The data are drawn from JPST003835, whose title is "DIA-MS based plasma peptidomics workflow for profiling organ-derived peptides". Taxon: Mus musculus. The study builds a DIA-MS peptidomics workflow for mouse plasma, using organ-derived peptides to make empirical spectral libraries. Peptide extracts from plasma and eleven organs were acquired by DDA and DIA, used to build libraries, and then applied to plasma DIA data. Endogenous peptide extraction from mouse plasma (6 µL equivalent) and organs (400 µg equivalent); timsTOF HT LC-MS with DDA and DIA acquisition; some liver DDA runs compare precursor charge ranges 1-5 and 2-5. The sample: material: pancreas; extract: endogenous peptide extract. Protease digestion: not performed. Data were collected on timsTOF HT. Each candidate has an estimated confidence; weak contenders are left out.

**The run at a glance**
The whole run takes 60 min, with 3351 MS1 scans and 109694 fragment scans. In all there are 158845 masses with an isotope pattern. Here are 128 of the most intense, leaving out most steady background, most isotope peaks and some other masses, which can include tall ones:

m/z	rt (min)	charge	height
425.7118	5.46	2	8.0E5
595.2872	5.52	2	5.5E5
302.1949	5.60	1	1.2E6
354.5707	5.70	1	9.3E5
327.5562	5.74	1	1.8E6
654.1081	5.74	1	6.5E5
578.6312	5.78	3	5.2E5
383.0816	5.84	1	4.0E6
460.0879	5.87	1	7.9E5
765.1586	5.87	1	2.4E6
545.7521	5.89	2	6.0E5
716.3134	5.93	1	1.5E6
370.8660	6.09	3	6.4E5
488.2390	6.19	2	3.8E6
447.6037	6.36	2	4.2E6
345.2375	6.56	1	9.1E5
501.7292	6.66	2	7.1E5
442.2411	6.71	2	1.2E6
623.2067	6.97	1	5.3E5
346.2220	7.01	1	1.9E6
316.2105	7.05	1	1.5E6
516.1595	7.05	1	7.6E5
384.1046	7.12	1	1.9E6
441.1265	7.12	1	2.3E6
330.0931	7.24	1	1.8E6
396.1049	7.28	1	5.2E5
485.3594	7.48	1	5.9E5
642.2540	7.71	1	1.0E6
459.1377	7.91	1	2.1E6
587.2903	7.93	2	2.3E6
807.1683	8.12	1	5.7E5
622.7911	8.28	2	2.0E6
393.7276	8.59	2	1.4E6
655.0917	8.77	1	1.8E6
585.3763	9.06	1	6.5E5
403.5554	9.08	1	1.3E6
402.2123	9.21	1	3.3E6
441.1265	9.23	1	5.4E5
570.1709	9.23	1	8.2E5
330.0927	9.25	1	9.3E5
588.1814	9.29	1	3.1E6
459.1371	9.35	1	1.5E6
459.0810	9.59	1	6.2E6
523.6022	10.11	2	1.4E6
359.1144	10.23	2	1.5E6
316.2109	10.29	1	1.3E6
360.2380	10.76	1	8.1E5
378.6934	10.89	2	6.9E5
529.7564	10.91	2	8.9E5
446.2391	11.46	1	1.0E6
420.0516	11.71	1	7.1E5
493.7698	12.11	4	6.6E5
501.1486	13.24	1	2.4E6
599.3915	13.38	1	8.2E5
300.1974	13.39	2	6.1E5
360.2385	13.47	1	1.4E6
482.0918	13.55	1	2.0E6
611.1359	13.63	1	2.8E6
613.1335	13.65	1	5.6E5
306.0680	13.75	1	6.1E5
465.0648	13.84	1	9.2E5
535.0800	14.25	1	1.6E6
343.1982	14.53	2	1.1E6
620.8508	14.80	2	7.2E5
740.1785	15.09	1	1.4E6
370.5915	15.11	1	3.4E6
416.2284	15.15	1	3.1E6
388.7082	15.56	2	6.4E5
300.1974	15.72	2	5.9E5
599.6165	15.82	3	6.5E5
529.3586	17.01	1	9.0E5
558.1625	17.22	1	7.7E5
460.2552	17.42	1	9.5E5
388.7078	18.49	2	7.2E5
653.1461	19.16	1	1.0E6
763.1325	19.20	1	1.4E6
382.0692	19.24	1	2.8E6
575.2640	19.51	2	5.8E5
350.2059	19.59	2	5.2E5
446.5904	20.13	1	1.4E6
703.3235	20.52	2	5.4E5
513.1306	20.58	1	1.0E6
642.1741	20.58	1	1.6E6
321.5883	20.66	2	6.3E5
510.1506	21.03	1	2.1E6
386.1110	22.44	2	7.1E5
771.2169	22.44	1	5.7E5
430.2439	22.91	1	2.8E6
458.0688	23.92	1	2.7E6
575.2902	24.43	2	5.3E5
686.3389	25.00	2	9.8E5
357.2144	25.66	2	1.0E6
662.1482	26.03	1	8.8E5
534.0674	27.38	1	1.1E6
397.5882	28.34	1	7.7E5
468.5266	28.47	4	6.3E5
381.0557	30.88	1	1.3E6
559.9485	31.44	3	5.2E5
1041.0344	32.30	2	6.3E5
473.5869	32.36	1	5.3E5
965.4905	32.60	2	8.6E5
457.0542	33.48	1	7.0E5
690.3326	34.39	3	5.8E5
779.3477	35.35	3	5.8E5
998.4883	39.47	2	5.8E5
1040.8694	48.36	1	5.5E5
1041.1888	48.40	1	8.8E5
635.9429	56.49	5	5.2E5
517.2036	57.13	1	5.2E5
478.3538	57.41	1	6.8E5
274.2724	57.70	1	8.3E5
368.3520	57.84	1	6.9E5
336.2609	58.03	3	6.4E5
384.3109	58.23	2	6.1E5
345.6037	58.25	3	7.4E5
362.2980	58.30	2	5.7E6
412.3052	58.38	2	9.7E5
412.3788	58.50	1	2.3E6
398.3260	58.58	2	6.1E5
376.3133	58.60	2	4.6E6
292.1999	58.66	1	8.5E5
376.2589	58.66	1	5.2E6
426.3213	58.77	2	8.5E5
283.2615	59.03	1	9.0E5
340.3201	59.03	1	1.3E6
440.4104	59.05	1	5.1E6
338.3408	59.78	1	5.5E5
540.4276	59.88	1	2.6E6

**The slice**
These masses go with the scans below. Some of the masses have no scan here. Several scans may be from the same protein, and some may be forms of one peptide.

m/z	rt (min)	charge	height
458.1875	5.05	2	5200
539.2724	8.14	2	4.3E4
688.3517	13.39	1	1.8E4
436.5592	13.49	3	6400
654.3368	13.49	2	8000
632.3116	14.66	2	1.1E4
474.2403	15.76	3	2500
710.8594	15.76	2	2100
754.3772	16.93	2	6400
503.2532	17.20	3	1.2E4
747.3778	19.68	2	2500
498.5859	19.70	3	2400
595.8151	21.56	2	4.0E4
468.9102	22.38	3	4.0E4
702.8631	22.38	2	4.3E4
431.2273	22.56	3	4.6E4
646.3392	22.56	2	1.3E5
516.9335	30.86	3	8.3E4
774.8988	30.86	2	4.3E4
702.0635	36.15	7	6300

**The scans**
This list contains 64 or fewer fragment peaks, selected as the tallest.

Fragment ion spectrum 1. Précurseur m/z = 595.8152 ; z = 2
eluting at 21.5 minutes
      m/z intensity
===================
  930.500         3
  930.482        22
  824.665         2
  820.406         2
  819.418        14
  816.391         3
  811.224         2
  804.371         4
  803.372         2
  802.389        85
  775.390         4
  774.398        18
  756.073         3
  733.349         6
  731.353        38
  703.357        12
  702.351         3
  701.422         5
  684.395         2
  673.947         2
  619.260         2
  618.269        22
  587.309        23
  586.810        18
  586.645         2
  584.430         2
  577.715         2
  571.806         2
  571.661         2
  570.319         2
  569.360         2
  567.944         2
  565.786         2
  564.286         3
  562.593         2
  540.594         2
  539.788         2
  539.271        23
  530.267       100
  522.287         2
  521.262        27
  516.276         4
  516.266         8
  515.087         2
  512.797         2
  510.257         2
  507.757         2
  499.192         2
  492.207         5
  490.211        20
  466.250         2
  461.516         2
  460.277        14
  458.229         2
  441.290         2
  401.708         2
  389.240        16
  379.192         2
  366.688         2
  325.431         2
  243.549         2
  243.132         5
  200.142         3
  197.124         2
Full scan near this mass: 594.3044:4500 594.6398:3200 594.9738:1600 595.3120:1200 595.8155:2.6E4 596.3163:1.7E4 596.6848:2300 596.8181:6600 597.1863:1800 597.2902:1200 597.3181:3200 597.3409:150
Annotation:
m/z 200.142: AK internal
m/z 243.132: y2-H2O
m/z 389.240: y3
m/z 460.277: y4
m/z 490.211: b4
m/z 521.262: b9-H2O²⁺
m/z 530.267: b9²⁺
m/z 586.810: prec-H2O²⁺
m/z 587.309: prec-H2O²⁺ M+1
m/z 618.269: b5
m/z 684.395: y6-NH3
m/z 701.422: y6
m/z 703.357: a6
m/z 731.353: b6
m/z 774.398: a7
m/z 802.389: b7
m/z 930.482: b8
Assignment: SRMDQLAKEL
Certainty: almost certain, 99%
From: Chromogranin-A (Chga, P26339)

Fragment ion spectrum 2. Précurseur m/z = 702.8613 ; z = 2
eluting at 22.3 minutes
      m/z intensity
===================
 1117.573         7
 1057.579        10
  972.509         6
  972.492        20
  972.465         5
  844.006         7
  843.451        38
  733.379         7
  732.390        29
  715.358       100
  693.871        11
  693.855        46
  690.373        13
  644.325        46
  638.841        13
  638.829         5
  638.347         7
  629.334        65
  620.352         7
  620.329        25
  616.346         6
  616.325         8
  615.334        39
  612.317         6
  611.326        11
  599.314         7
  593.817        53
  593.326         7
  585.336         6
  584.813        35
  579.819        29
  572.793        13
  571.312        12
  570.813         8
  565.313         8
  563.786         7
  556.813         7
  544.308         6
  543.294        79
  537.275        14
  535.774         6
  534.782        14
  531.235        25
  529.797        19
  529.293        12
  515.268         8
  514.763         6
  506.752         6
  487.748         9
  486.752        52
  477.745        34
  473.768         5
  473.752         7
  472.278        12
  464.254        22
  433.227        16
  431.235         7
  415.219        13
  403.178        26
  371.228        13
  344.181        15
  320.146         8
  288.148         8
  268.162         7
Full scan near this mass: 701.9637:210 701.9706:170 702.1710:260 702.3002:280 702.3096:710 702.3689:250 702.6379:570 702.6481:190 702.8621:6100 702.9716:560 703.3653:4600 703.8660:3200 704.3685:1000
Annotation:
m/z 288.148: b2
m/z 320.146: y3
m/z 344.181: ELT internal
m/z 371.228: KEL internal
m/z 403.178: b3
m/z 415.219: y4-H2O
m/z 433.227: y4
m/z 472.278: KELT internal
m/z 477.745: b8-H2O²⁺
m/z 486.752: b8²⁺
m/z 531.235: b4
m/z 534.782: b9-NH3²⁺
m/z 543.294: b9²⁺
m/z 584.813: b10-H2O²⁺
m/z 593.817: b10²⁺
m/z 616.325: a5
m/z 620.329: b11-H2O²⁺
m/z 629.334: b11²⁺
m/z 644.325: b5
m/z 690.373: y6
m/z 693.855: prec-H2O²⁺
m/z 715.358: b6
m/z 843.451: b7
m/z 972.492: b8
m/z 1117.573: y10
Assignment: RMDQLAKELTAE
Certainty: almost certain, 99%
From: Chromogranin-A (Chga, P26339)

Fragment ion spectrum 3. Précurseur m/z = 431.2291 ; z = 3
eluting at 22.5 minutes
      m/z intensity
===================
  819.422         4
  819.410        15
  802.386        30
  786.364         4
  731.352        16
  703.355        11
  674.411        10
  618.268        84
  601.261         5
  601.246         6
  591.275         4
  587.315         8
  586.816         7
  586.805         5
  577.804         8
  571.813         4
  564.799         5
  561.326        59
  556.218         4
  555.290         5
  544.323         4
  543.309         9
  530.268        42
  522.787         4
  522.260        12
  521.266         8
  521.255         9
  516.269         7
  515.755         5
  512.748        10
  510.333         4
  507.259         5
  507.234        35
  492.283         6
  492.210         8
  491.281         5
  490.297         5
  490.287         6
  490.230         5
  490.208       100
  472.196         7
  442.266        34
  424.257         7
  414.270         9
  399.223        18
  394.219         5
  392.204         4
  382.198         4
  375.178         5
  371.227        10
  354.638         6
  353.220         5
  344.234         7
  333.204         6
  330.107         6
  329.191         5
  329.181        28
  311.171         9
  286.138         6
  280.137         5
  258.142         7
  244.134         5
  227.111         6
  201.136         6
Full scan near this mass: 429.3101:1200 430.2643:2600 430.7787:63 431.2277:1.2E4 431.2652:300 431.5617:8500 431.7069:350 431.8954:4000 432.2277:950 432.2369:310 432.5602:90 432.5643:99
Relative to scan 1, the neutral mass is about 101.05 Da heavier. The peaks in common include that scan's b4, b5, b6, b7 and b9²⁺. Shifted by that mass: that scan's y3 to 490.287 (y4 here), y4 to 561.326 (y5 here).
Annotation:
m/z 227.111: b2-NH3
m/z 311.171: AKE-H2O internal
m/z 329.181: AKE internal
m/z 329.191: y6-NH3²⁺
m/z 353.220: KEL-H2O internal
m/z 371.227: KEL internal
m/z 375.178: b3
m/z 442.266: LAKE internal
m/z 472.196: b4-H2O
m/z 490.208: b4
m/z 490.287: y4
m/z 521.266: b9-H2O²⁺
m/z 530.268: b9²⁺
m/z 543.309: y5-H2O
m/z 561.326: y5
m/z 577.804: b10-H2O²⁺
m/z 586.805: b10²⁺
m/z 601.246: b5-NH3
m/z 618.268: b5
m/z 674.411: y6
m/z 703.355: a6
m/z 731.352: b6
m/z 802.386: b7
Assignment: SRMDQLAKELT
Certainty: almost certain, 99%
From: Chromogranin-A (Chga, P26339)

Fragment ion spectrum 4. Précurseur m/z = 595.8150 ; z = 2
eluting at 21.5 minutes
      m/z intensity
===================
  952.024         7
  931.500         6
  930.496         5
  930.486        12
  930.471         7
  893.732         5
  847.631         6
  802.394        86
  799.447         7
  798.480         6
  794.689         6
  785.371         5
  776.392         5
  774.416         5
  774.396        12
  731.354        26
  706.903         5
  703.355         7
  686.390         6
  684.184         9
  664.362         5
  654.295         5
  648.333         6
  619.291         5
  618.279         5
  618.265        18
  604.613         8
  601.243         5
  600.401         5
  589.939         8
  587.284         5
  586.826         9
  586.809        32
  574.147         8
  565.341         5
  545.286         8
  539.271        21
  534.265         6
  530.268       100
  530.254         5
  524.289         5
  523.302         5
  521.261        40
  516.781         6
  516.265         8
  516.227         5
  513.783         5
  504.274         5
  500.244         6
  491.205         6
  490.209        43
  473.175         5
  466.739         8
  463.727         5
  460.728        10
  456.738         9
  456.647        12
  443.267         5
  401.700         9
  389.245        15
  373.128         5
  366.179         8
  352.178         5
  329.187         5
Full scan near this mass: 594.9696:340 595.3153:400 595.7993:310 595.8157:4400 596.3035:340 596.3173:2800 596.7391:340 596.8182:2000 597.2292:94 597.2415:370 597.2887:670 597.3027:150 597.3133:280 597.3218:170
Same precursor as scan 1 and at about the same time. Recurring here: that scan's b4, b5, b6, b7, b8, b9²⁺ and y3.
Annotation:
m/z 366.179: b6²⁺
m/z 389.245: y3
m/z 401.700: b7²⁺
m/z 456.738: b8-H2O²⁺
m/z 473.175: b4-NH3
m/z 490.209: b4
m/z 521.261: b9-H2O²⁺
m/z 530.268: b9²⁺
m/z 586.809: prec-H2O²⁺
m/z 601.243: b5-NH3
m/z 618.265: b5
m/z 703.355: a6
m/z 731.354: b6
m/z 774.396: a7
m/z 785.371: b7-NH3
m/z 802.394: b7
m/z 930.471: y8-NH3
m/z 930.486: b8
Assignment: SRMDQLAKEL
Certainty: almost certain, 98%
From: Chromogranin-A (Chga, P26339)

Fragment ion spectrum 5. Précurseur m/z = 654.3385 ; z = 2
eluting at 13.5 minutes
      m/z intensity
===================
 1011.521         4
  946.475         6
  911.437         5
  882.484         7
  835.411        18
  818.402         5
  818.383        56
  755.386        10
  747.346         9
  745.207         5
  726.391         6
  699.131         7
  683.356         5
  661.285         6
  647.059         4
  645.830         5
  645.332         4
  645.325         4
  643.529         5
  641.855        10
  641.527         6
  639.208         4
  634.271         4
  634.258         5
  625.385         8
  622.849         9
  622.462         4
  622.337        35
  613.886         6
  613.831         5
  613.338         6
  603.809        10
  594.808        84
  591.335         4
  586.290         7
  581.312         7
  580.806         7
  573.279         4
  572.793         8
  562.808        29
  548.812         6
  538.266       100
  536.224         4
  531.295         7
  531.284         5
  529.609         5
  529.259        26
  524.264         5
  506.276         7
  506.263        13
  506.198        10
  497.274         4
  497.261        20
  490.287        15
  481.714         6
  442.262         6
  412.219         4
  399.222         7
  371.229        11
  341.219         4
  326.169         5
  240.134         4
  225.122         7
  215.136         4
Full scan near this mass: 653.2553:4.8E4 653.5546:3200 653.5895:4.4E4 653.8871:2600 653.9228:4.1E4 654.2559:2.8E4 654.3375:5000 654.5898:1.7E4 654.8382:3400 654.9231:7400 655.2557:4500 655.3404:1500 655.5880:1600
Compared with scan 3, the neutral mass is about 16.00 Da heavier. The peaks in common include scan 3's y4. Shifted by that mass, divided by the ion's charge: that scan's b4 to 506.198, b5 to 634.258, b6 to 747.346, b7 to 818.383, b9²⁺ to 538.266.
Annotation:
m/z 215.136: y2-H2O
m/z 371.229: KEL internal
m/z 490.287: y4
m/z 506.198: b4
m/z 524.264: y9-NH3²⁺
m/z 529.259: b9-H2O²⁺
m/z 538.266: b9²⁺
m/z 586.290: b10-NH3²⁺
m/z 594.808: b10²⁺
m/z 622.337: prec-CH4SO²⁺
m/z 634.258: b5
m/z 645.332: prec-H2O²⁺
m/z 645.830: prec-NH3²⁺
m/z 747.346: b6
m/z 818.383: b7
m/z 882.484: b8-CH4SO
m/z 946.475: b8
m/z 1011.521: b9-CH4SO
Assignment: SRM[Oxidation]DQLAKELT
Certainty: almost certain, 99%
From: Chromogranin-A (Chga, P26339)

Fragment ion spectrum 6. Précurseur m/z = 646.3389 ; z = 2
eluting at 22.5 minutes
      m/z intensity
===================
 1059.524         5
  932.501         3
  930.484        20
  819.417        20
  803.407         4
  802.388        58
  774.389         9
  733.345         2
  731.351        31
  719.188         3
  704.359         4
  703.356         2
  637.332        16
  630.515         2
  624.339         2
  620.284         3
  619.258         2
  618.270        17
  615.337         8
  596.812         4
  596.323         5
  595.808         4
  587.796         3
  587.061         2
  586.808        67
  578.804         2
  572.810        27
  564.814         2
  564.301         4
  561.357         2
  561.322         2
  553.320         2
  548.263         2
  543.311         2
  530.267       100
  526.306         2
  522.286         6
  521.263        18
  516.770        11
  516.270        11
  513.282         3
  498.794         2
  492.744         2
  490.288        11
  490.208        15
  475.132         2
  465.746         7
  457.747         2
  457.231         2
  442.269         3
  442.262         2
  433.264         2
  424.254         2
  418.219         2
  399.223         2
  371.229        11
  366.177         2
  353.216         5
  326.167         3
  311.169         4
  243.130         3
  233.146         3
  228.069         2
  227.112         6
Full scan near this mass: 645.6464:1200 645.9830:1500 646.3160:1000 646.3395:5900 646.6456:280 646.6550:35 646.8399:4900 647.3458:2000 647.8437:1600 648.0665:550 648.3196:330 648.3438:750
Same neutral mass as scan 3, in a different charge state and at about the same time. Recurring here: that scan's b4, b5, b6, b7, b9²⁺, b10²⁺, y4 and y5.
Annotation:
m/z 227.112: b2-NH3
m/z 353.216: KEL-H2O internal
m/z 366.177: b6²⁺
m/z 371.229: KEL internal
m/z 442.269: LAKE internal
m/z 457.231: b8-NH3²⁺
m/z 465.746: b8²⁺
m/z 490.208: b4
m/z 490.288: y4
m/z 521.263: b9-H2O²⁺
m/z 530.267: b9²⁺
m/z 543.311: y5-H2O
m/z 561.322: y5
m/z 586.808: b10²⁺
m/z 618.270: b5
m/z 637.332: prec-H2O²⁺
m/z 703.356: a6
m/z 731.351: b6
m/z 774.389: a7
m/z 802.388: b7
m/z 930.484: b8
m/z 1059.524: b9
Assignment: SRMDQLAKELT
Certainty: almost certain, 99%
From: Chromogranin-A (Chga, P26339)

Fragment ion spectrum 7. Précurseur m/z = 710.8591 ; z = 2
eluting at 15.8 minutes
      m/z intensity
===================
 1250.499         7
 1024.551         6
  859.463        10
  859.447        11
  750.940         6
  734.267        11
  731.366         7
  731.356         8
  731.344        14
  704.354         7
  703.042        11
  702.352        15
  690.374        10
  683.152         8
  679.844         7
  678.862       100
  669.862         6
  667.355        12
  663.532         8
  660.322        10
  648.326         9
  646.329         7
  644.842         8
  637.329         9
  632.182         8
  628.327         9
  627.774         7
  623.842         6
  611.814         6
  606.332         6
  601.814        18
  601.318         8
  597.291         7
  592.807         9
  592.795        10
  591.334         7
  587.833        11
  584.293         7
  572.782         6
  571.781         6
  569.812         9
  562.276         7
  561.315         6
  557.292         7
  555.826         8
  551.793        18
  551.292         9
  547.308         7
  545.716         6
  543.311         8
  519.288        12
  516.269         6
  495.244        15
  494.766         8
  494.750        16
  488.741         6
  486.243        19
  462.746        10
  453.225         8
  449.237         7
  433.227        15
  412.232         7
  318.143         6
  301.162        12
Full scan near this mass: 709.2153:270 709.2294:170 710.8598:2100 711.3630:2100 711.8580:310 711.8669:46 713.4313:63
Relative to scan 2, this peptide measures about 16.00 Da heavier. Recurring here: that scan's y4 and y6. Moved by the same mass, divided by the ion's charge: that scan's b5 to 660.322, b6 to 731.356, b7 to 859.447, b8²⁺ to 494.750, b9²⁺ to 551.292.
Annotation:
m/z 433.227: y4
m/z 486.243: b8-NH3²⁺
m/z 494.750: b8²⁺
m/z 551.292: b9²⁺
m/z 562.276: y5
m/z 592.807: b10-H2O²⁺
m/z 601.814: b10²⁺
m/z 628.327: b11-H2O²⁺
m/z 637.329: b11²⁺
m/z 660.322: b5
m/z 667.355: b6-CH4SO
m/z 678.862: prec-CH4SO²⁺
m/z 690.374: y6
m/z 702.352: prec-NH3²⁺
m/z 731.356: b6
m/z 859.447: b7
Assignment: RM[Oxidation]DQLAKELTAE
Certainty: almost certain, 99%
From: Chromogranin-A (Chga, P26339)

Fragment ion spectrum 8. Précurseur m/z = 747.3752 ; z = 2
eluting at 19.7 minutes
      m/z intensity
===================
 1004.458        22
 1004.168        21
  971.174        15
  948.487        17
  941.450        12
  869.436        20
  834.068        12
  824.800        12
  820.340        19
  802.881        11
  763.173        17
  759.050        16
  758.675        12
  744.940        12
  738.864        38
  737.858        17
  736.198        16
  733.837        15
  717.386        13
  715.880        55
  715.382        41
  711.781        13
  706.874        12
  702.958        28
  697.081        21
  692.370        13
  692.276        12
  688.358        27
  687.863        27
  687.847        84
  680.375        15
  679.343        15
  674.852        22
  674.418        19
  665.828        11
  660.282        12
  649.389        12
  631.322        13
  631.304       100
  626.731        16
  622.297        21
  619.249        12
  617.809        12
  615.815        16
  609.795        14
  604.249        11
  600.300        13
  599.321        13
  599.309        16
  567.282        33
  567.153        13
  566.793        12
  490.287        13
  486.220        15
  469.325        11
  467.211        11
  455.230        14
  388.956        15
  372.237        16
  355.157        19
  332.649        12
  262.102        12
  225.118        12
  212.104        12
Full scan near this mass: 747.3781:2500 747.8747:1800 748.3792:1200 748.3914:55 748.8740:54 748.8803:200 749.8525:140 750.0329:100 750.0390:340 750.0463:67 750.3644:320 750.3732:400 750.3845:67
Compared with scan 5, this peptide measures about 186.07 Da heavier. Shared peaks include that scan's y4. Shifted by that mass, divided by the ion's charge: scan 5's b4 to 692.276 (b5 here), b5 to 820.340 (b6 here), b7 to 1004.458 (b8 here), b9²⁺ to 631.304 (b10²⁺ here), b10²⁺ to 687.847 (b11²⁺ here).
Annotation:
m/z 467.211: b7²⁺
m/z 490.287: y4
m/z 622.297: b10-H2O²⁺
m/z 631.304: b10²⁺
m/z 674.418: y6
m/z 679.343: b11-NH3²⁺
m/z 687.847: b11²⁺
m/z 692.276: b5
m/z 738.864: prec-NH3²⁺
m/z 820.340: b6
m/z 1004.458: b8
Assignment: WSRM[Oxidation]DQLAKELT
Certainty: almost certain, 98%
From: Chromogranin-A (Chga, P26339)

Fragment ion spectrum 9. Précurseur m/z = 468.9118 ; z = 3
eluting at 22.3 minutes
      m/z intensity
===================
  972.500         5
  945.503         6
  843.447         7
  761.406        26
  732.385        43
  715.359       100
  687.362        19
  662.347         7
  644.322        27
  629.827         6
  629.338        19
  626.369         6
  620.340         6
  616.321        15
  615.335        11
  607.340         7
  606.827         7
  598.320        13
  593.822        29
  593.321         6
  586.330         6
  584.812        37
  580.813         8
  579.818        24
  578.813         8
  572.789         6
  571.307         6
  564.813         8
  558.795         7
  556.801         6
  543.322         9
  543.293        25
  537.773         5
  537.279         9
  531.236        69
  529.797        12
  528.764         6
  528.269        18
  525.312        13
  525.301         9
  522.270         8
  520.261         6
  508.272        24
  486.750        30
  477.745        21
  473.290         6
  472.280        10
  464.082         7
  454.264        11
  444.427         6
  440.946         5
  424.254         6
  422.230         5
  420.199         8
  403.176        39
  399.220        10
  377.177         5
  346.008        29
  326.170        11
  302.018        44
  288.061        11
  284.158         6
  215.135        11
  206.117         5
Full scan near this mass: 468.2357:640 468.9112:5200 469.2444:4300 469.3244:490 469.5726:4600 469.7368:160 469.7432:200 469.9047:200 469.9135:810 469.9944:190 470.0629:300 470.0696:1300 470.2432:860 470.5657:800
The same neutral mass as scan 2, in a different charge state and at about the same time. Shared peaks include scan 2's b5, b6, b7, b8, b8²⁺, b9²⁺, b10²⁺ and b11²⁺.
Annotation:
m/z 403.176: b3
m/z 422.230: b7²⁺
m/z 472.280: KELT internal
m/z 477.745: b8-H2O²⁺
m/z 486.750: b8²⁺
m/z 531.236: b4
m/z 543.293: b9²⁺
m/z 584.812: b10-H2O²⁺
m/z 593.822: b10²⁺
m/z 616.321: a5
m/z 620.340: b11-H2O²⁺
m/z 629.338: b11²⁺
m/z 644.322: b5
m/z 687.362: a6
m/z 715.359: b6
m/z 761.406: y7
m/z 843.447: b7
m/z 972.500: b8
Assignment: RMDQLAKELTAE
Certainty: almost certain, 99%
From: Chromogranin-A (Chga, P26339)

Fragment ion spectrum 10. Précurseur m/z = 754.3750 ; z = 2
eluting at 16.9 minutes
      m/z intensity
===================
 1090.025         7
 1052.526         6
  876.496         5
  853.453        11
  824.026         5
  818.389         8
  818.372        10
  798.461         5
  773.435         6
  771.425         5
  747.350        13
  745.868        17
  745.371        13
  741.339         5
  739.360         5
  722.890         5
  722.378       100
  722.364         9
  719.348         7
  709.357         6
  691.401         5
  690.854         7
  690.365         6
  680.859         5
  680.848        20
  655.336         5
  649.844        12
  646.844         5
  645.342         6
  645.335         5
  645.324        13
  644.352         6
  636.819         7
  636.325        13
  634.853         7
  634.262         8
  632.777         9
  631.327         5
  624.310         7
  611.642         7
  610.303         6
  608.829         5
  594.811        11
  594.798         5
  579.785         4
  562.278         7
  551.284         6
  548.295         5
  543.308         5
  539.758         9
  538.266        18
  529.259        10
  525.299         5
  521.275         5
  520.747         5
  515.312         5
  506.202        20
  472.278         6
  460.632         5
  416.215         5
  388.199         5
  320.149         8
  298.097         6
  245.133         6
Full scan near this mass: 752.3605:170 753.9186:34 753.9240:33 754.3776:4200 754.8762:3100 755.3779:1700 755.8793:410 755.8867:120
Against scan 7, the neutral mass is about 87.03 Da heavier. Shared peaks include that scan's y5 and y6. Shifted by that mass, divided by the ion's charge: scan 7's b5 to 747.350 (b6 here), b6 to 818.389 (b7 here), b8²⁺ to 538.266 (b9²⁺ here), b9²⁺ to 594.811 (b10²⁺ here), b10²⁺ to 645.324 (b11²⁺ here).
Annotation:
m/z 320.149: y3
m/z 472.278: KELT internal
m/z 506.202: b4
m/z 529.259: b9-H2O²⁺
m/z 538.266: b9²⁺
m/z 562.278: y5
m/z 594.811: b10²⁺
m/z 634.262: b5
m/z 636.325: b11-H2O²⁺
m/z 636.819: b11-NH3²⁺
m/z 645.324: b11²⁺
m/z 680.848: b12²⁺
m/z 690.365: y6
m/z 722.378: prec-CH4SO²⁺
m/z 745.371: prec-H2O²⁺
m/z 745.868: prec-NH3²⁺
m/z 747.350: b6
m/z 818.389: b7
Assignment: SRM[Oxidation]DQLAKELTAE
Certainty: almost certain, 99%
From: Chromogranin-A (Chga, P26339)

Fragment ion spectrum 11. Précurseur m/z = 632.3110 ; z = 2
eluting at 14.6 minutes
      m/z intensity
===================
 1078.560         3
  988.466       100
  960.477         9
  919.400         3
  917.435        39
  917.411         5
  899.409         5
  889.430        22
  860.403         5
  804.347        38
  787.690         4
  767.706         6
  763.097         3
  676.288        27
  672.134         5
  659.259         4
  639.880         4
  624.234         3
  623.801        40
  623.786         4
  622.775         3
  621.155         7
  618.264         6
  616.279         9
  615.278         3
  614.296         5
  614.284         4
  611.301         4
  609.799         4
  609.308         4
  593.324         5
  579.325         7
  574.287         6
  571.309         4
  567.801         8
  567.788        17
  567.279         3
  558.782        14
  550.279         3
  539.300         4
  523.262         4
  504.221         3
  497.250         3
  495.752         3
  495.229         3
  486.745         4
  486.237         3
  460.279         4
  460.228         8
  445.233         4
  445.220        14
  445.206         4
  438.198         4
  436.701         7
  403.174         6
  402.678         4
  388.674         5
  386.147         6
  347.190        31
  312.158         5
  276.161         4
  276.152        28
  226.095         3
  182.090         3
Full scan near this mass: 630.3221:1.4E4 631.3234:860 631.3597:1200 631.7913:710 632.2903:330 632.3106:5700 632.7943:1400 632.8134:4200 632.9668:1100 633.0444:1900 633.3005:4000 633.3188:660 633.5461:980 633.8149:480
Annotation:
m/z 276.152: y2
m/z 347.190: y3
m/z 402.678: b6²⁺
m/z 403.174: RMD internal
m/z 460.279: y4
m/z 486.745: y8-H2O²⁺
m/z 495.752: y8²⁺
m/z 550.279: b9-NH3²⁺
m/z 558.782: b9²⁺
m/z 571.309: y5-NH3
m/z 623.801: prec-NH3²⁺
m/z 659.259: b5-NH3
m/z 676.288: b5
m/z 804.347: b6
m/z 889.430: a7
m/z 899.409: b7-H2O
m/z 917.435: b7
m/z 960.477: a8
m/z 988.466: b8
Assignment: WSRMDQLAKE
Certainty: almost certain, 99%
From: Chromogranin-A (Chga, P26339)

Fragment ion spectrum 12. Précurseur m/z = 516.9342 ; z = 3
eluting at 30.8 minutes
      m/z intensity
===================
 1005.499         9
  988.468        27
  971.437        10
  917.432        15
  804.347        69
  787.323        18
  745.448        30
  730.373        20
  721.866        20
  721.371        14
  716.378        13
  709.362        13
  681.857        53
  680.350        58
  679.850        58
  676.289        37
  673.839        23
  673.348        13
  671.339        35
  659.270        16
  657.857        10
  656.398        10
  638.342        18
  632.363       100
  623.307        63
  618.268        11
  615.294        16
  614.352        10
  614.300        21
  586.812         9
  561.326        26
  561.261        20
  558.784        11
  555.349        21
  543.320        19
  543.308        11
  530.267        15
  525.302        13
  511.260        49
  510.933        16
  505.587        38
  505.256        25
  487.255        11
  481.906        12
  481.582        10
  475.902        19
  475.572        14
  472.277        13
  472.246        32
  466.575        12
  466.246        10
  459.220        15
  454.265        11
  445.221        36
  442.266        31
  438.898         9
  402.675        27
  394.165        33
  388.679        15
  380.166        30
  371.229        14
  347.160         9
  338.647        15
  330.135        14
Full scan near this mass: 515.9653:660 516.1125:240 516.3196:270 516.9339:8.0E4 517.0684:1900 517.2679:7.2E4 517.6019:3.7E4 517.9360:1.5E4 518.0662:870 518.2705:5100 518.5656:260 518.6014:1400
Against scan 11, this peptide measures about 285.17 Da heavier. The peaks in common include scan 11's b5, b6, b6²⁺, b7, b8 and b9²⁺. Shifted by that mass, divided by the ion's charge: that scan's y2 to 561.326 (y5 here), y3 to 632.363 (y6 here), y4 to 745.448 (y7 here), y8²⁺ to 638.342 (y11²⁺ here).
Annotation:
m/z 330.135: b5-NH3²⁺
m/z 338.647: b5²⁺
m/z 371.229: KEL internal
m/z 394.165: b6-NH3²⁺
m/z 402.675: b6²⁺
m/z 442.266: LAKE internal
m/z 459.220: b7²⁺
m/z 472.277: KELT internal
m/z 510.933: prec-H2O³⁺
m/z 511.260: prec-NH3³⁺
m/z 558.784: b9²⁺
m/z 561.261: b4
m/z 561.326: y5
m/z 614.300: b10-H2O²⁺
m/z 614.352: y6-H2O
m/z 623.307: b10²⁺
m/z 632.363: y6
m/z 638.342: y11²⁺
m/z 671.339: b11-NH3²⁺
m/z 673.348: y12-NH3²⁺
m/z 676.289: b5
m/z 679.850: b11²⁺
m/z 680.350: b11²⁺ M+1
m/z 681.857: y12²⁺
m/z 721.371: b12-H2O²⁺
m/z 721.866: b12-NH3²⁺
m/z 730.373: b12²⁺
m/z 745.448: y7
m/z 787.323: b6-NH3
m/z 804.347: b6
m/z 917.432: b7
m/z 971.437: b8-NH3
m/z 988.468: b8
Assignment: WSRMDQLAKELTA
Certainty: almost certain, 99%
From: Chromogranin-A (Chga, P26339)

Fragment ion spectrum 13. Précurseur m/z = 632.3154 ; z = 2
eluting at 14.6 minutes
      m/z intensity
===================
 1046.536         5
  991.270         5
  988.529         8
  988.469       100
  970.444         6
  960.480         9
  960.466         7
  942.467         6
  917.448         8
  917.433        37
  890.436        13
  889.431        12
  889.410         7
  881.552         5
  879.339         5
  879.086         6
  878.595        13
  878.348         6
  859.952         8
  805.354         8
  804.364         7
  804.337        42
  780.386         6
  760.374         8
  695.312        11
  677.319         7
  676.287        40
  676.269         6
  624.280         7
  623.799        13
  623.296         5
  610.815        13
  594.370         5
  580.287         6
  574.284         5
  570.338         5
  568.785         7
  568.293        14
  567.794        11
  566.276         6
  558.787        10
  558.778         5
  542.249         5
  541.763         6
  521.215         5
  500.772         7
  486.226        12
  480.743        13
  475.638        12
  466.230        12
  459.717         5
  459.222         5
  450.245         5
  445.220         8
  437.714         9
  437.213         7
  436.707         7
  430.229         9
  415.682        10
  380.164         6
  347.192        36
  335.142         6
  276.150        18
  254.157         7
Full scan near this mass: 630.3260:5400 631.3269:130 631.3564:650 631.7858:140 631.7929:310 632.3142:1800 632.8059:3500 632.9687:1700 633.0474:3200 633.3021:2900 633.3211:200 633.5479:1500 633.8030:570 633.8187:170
Same precursor as scan 11 and at about the same time. The peaks in common include scan 11's b5, b6, b7, b8, b9²⁺, y2 and y3.
Annotation:
m/z 276.150: y2
m/z 347.192: y3
m/z 459.222: b7²⁺
m/z 486.226: b8-NH3²⁺
m/z 558.787: b9²⁺
m/z 623.296: prec-H2O²⁺
m/z 623.799: prec-NH3²⁺
m/z 676.287: b5
m/z 804.337: b6
m/z 889.431: a7
m/z 890.436: a7 M+1
m/z 917.433: b7
m/z 960.480: a8
m/z 970.444: b8-H2O
m/z 988.469: b8
Assignment: WSRMDQLAKE
Certainty: almost certain, 99%
From: Chromogranin-A (Chga, P26339)

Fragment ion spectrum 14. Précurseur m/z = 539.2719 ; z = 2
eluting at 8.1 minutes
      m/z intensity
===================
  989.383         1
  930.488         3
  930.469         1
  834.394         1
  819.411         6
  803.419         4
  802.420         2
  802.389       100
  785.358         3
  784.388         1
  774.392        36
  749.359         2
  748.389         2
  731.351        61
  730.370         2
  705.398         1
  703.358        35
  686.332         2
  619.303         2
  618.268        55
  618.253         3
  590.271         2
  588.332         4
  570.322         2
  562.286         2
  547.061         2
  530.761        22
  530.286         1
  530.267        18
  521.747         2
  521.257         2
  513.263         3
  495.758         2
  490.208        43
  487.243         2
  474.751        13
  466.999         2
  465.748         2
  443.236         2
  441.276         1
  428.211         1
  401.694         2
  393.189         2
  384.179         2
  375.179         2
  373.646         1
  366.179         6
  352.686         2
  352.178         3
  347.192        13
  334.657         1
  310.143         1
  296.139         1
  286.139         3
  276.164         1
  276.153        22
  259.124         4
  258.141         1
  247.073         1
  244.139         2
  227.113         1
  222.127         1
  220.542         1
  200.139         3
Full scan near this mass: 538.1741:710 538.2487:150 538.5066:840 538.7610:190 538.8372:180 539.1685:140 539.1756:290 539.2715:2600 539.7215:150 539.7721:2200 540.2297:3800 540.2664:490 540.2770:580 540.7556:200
Relative to scan 4, this peptide measures about 113.09 Da lighter. Shared peaks include that scan's b4, b5, b6, b6²⁺, b7, b7²⁺ and b8. Moved by the same mass: that scan's y3 to 276.153 (y2 here).
Annotation:
m/z 200.139: AK internal
m/z 222.127: y4-NH3²⁺
m/z 227.113: b2-NH3
m/z 244.139: b2
m/z 247.073: MD internal
m/z 258.141: y2-H2O
m/z 259.124: y2-NH3
m/z 276.153: y2
m/z 347.192: y3
m/z 352.178: y6²⁺
m/z 366.179: b6²⁺
m/z 375.179: b3
m/z 393.189: b7-NH3²⁺
m/z 401.694: b7²⁺
m/z 428.211: DQLA internal
m/z 465.748: b8²⁺
m/z 487.243: y8-NH3²⁺
m/z 490.208: b4
m/z 495.758: y8²⁺
m/z 530.267: prec-H2O²⁺
m/z 530.761: prec-NH3²⁺
m/z 570.322: y5-H2O
m/z 588.332: y5
m/z 590.271: a5
m/z 618.268: b5
m/z 686.332: y6-NH3
m/z 703.358: y6
m/z 731.351: b6
m/z 774.392: a7
m/z 784.388: b7-H2O
m/z 785.358: b7-NH3
m/z 802.389: b7
m/z 834.394: y7
m/z 930.488: b8
Assignment: SRMDQLAKE
Certainty: almost certain, 99%
From: Chromogranin-A (Chga, P26339)

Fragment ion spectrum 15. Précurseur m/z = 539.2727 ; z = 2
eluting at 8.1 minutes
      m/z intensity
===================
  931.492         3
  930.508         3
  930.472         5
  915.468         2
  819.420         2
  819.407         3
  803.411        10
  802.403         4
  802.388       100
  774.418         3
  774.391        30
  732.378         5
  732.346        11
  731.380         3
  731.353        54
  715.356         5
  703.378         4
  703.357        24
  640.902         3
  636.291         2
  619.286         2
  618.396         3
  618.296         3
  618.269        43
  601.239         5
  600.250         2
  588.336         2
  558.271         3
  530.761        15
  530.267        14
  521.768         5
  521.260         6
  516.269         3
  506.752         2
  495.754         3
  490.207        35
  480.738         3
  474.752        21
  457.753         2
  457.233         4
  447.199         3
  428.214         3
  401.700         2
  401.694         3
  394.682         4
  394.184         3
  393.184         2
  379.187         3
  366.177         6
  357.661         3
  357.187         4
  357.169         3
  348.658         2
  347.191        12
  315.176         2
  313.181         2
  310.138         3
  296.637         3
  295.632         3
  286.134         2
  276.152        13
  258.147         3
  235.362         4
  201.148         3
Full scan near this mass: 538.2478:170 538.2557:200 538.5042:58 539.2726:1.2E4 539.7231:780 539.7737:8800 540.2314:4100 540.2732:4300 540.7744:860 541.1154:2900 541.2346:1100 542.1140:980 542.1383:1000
Same precursor as scan 14 and at about the same time. The peaks in common include scan 14's b7, b7²⁺, b8, y2, y3, y5, y6 and y8²⁺.
Annotation:
m/z 258.147: y2-H2O
m/z 276.152: y2
m/z 347.191: y3
m/z 357.169: b3-H2O
m/z 357.661: b6-NH3²⁺
m/z 366.177: b6²⁺
m/z 393.184: b7-NH3²⁺
m/z 401.700: b7²⁺
m/z 428.214: DQLA internal
m/z 457.233: b8-NH3²⁺
m/z 490.207: b4
m/z 495.754: y8²⁺
m/z 530.267: prec-H2O²⁺
m/z 530.761: prec-NH3²⁺
m/z 588.336: y5
m/z 600.250: b5-H2O
m/z 601.239: b5-NH3
m/z 618.269: b5
m/z 703.357: y6
m/z 731.353: b6
m/z 774.391: a7
m/z 802.388: b7
m/z 930.472: b8
Assignment: SRMDQLAKE
Certainty: almost certain, 99%
From: Chromogranin-A (Chga, P26339)

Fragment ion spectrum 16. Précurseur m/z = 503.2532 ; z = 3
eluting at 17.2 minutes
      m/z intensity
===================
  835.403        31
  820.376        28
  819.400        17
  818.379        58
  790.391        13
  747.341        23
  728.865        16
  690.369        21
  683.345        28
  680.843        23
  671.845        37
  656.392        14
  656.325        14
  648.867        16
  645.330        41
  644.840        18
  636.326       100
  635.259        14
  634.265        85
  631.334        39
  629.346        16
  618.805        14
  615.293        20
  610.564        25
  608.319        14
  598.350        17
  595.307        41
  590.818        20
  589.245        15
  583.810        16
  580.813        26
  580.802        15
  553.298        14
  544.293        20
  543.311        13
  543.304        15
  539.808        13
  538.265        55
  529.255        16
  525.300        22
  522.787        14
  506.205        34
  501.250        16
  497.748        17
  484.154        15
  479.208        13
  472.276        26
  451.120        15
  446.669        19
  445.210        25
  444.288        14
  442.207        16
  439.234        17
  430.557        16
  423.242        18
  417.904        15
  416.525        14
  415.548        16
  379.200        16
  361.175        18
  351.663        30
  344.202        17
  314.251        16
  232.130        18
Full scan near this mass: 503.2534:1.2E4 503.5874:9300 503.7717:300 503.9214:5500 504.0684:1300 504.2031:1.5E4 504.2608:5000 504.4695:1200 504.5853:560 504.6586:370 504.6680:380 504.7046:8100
Same neutral mass as scan 10, in a different charge state and at about the same time. Shared peaks include scan 10's b4, b5, b6, b7, b9²⁺, b11²⁺, b12²⁺ and y6.
Annotation:
m/z 442.207: b4-CH4SO
m/z 472.276: KELT internal
m/z 506.205: b4
m/z 529.255: b9-H2O²⁺
m/z 538.265: b9²⁺
m/z 634.265: b5
m/z 636.326: b11-H2O²⁺
m/z 645.330: b11²⁺
m/z 671.845: b12-H2O²⁺
m/z 680.843: b12²⁺
m/z 683.345: b6-CH4SO
m/z 690.369: y6
m/z 747.341: b6
m/z 790.391: a7
m/z 818.379: b7
Assignment: SRM[Oxidation]DQLAKELTAE
Certainty: almost certain, 99%
From: Chromogranin-A (Chga, P26339)

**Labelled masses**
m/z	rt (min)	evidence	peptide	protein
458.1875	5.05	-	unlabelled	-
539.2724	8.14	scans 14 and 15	SRMDQLAKE	Chga
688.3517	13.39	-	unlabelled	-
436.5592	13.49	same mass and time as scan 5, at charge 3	SRM[Oxidation]DQLAKELT	Chga
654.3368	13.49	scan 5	SRM[Oxidation]DQLAKELT	Chga
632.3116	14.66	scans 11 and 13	WSRMDQLAKE	Chga
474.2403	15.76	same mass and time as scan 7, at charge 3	RM[Oxidation]DQLAKELTAE	Chga
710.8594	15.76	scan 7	RM[Oxidation]DQLAKELTAE	Chga
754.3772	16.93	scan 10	SRM[Oxidation]DQLAKELTAE	Chga
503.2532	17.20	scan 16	SRM[Oxidation]DQLAKELTAE	Chga
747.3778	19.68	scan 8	WSRM[Oxidation]DQLAKELT	Chga
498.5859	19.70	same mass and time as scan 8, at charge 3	WSRM[Oxidation]DQLAKELT	Chga
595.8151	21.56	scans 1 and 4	SRMDQLAKEL	Chga
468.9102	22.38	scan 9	RMDQLAKELTAE	Chga
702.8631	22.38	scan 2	RMDQLAKELTAE	Chga
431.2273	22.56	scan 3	SRMDQLAKELT	Chga
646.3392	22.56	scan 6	SRMDQLAKELT	Chga
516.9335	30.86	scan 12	WSRMDQLAKELTA	Chga
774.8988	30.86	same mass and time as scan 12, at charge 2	WSRMDQLAKELTA	Chga
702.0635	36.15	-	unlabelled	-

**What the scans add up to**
- Scans 1, 2, 3, 4, 5, 6, 7, 8, 9, 10, 11, 12, 13, 14, 15 and 16: 8 peptides of Chromogranin-A (Chga, P26339). These scans cover residues 358-371 of its 463 residues.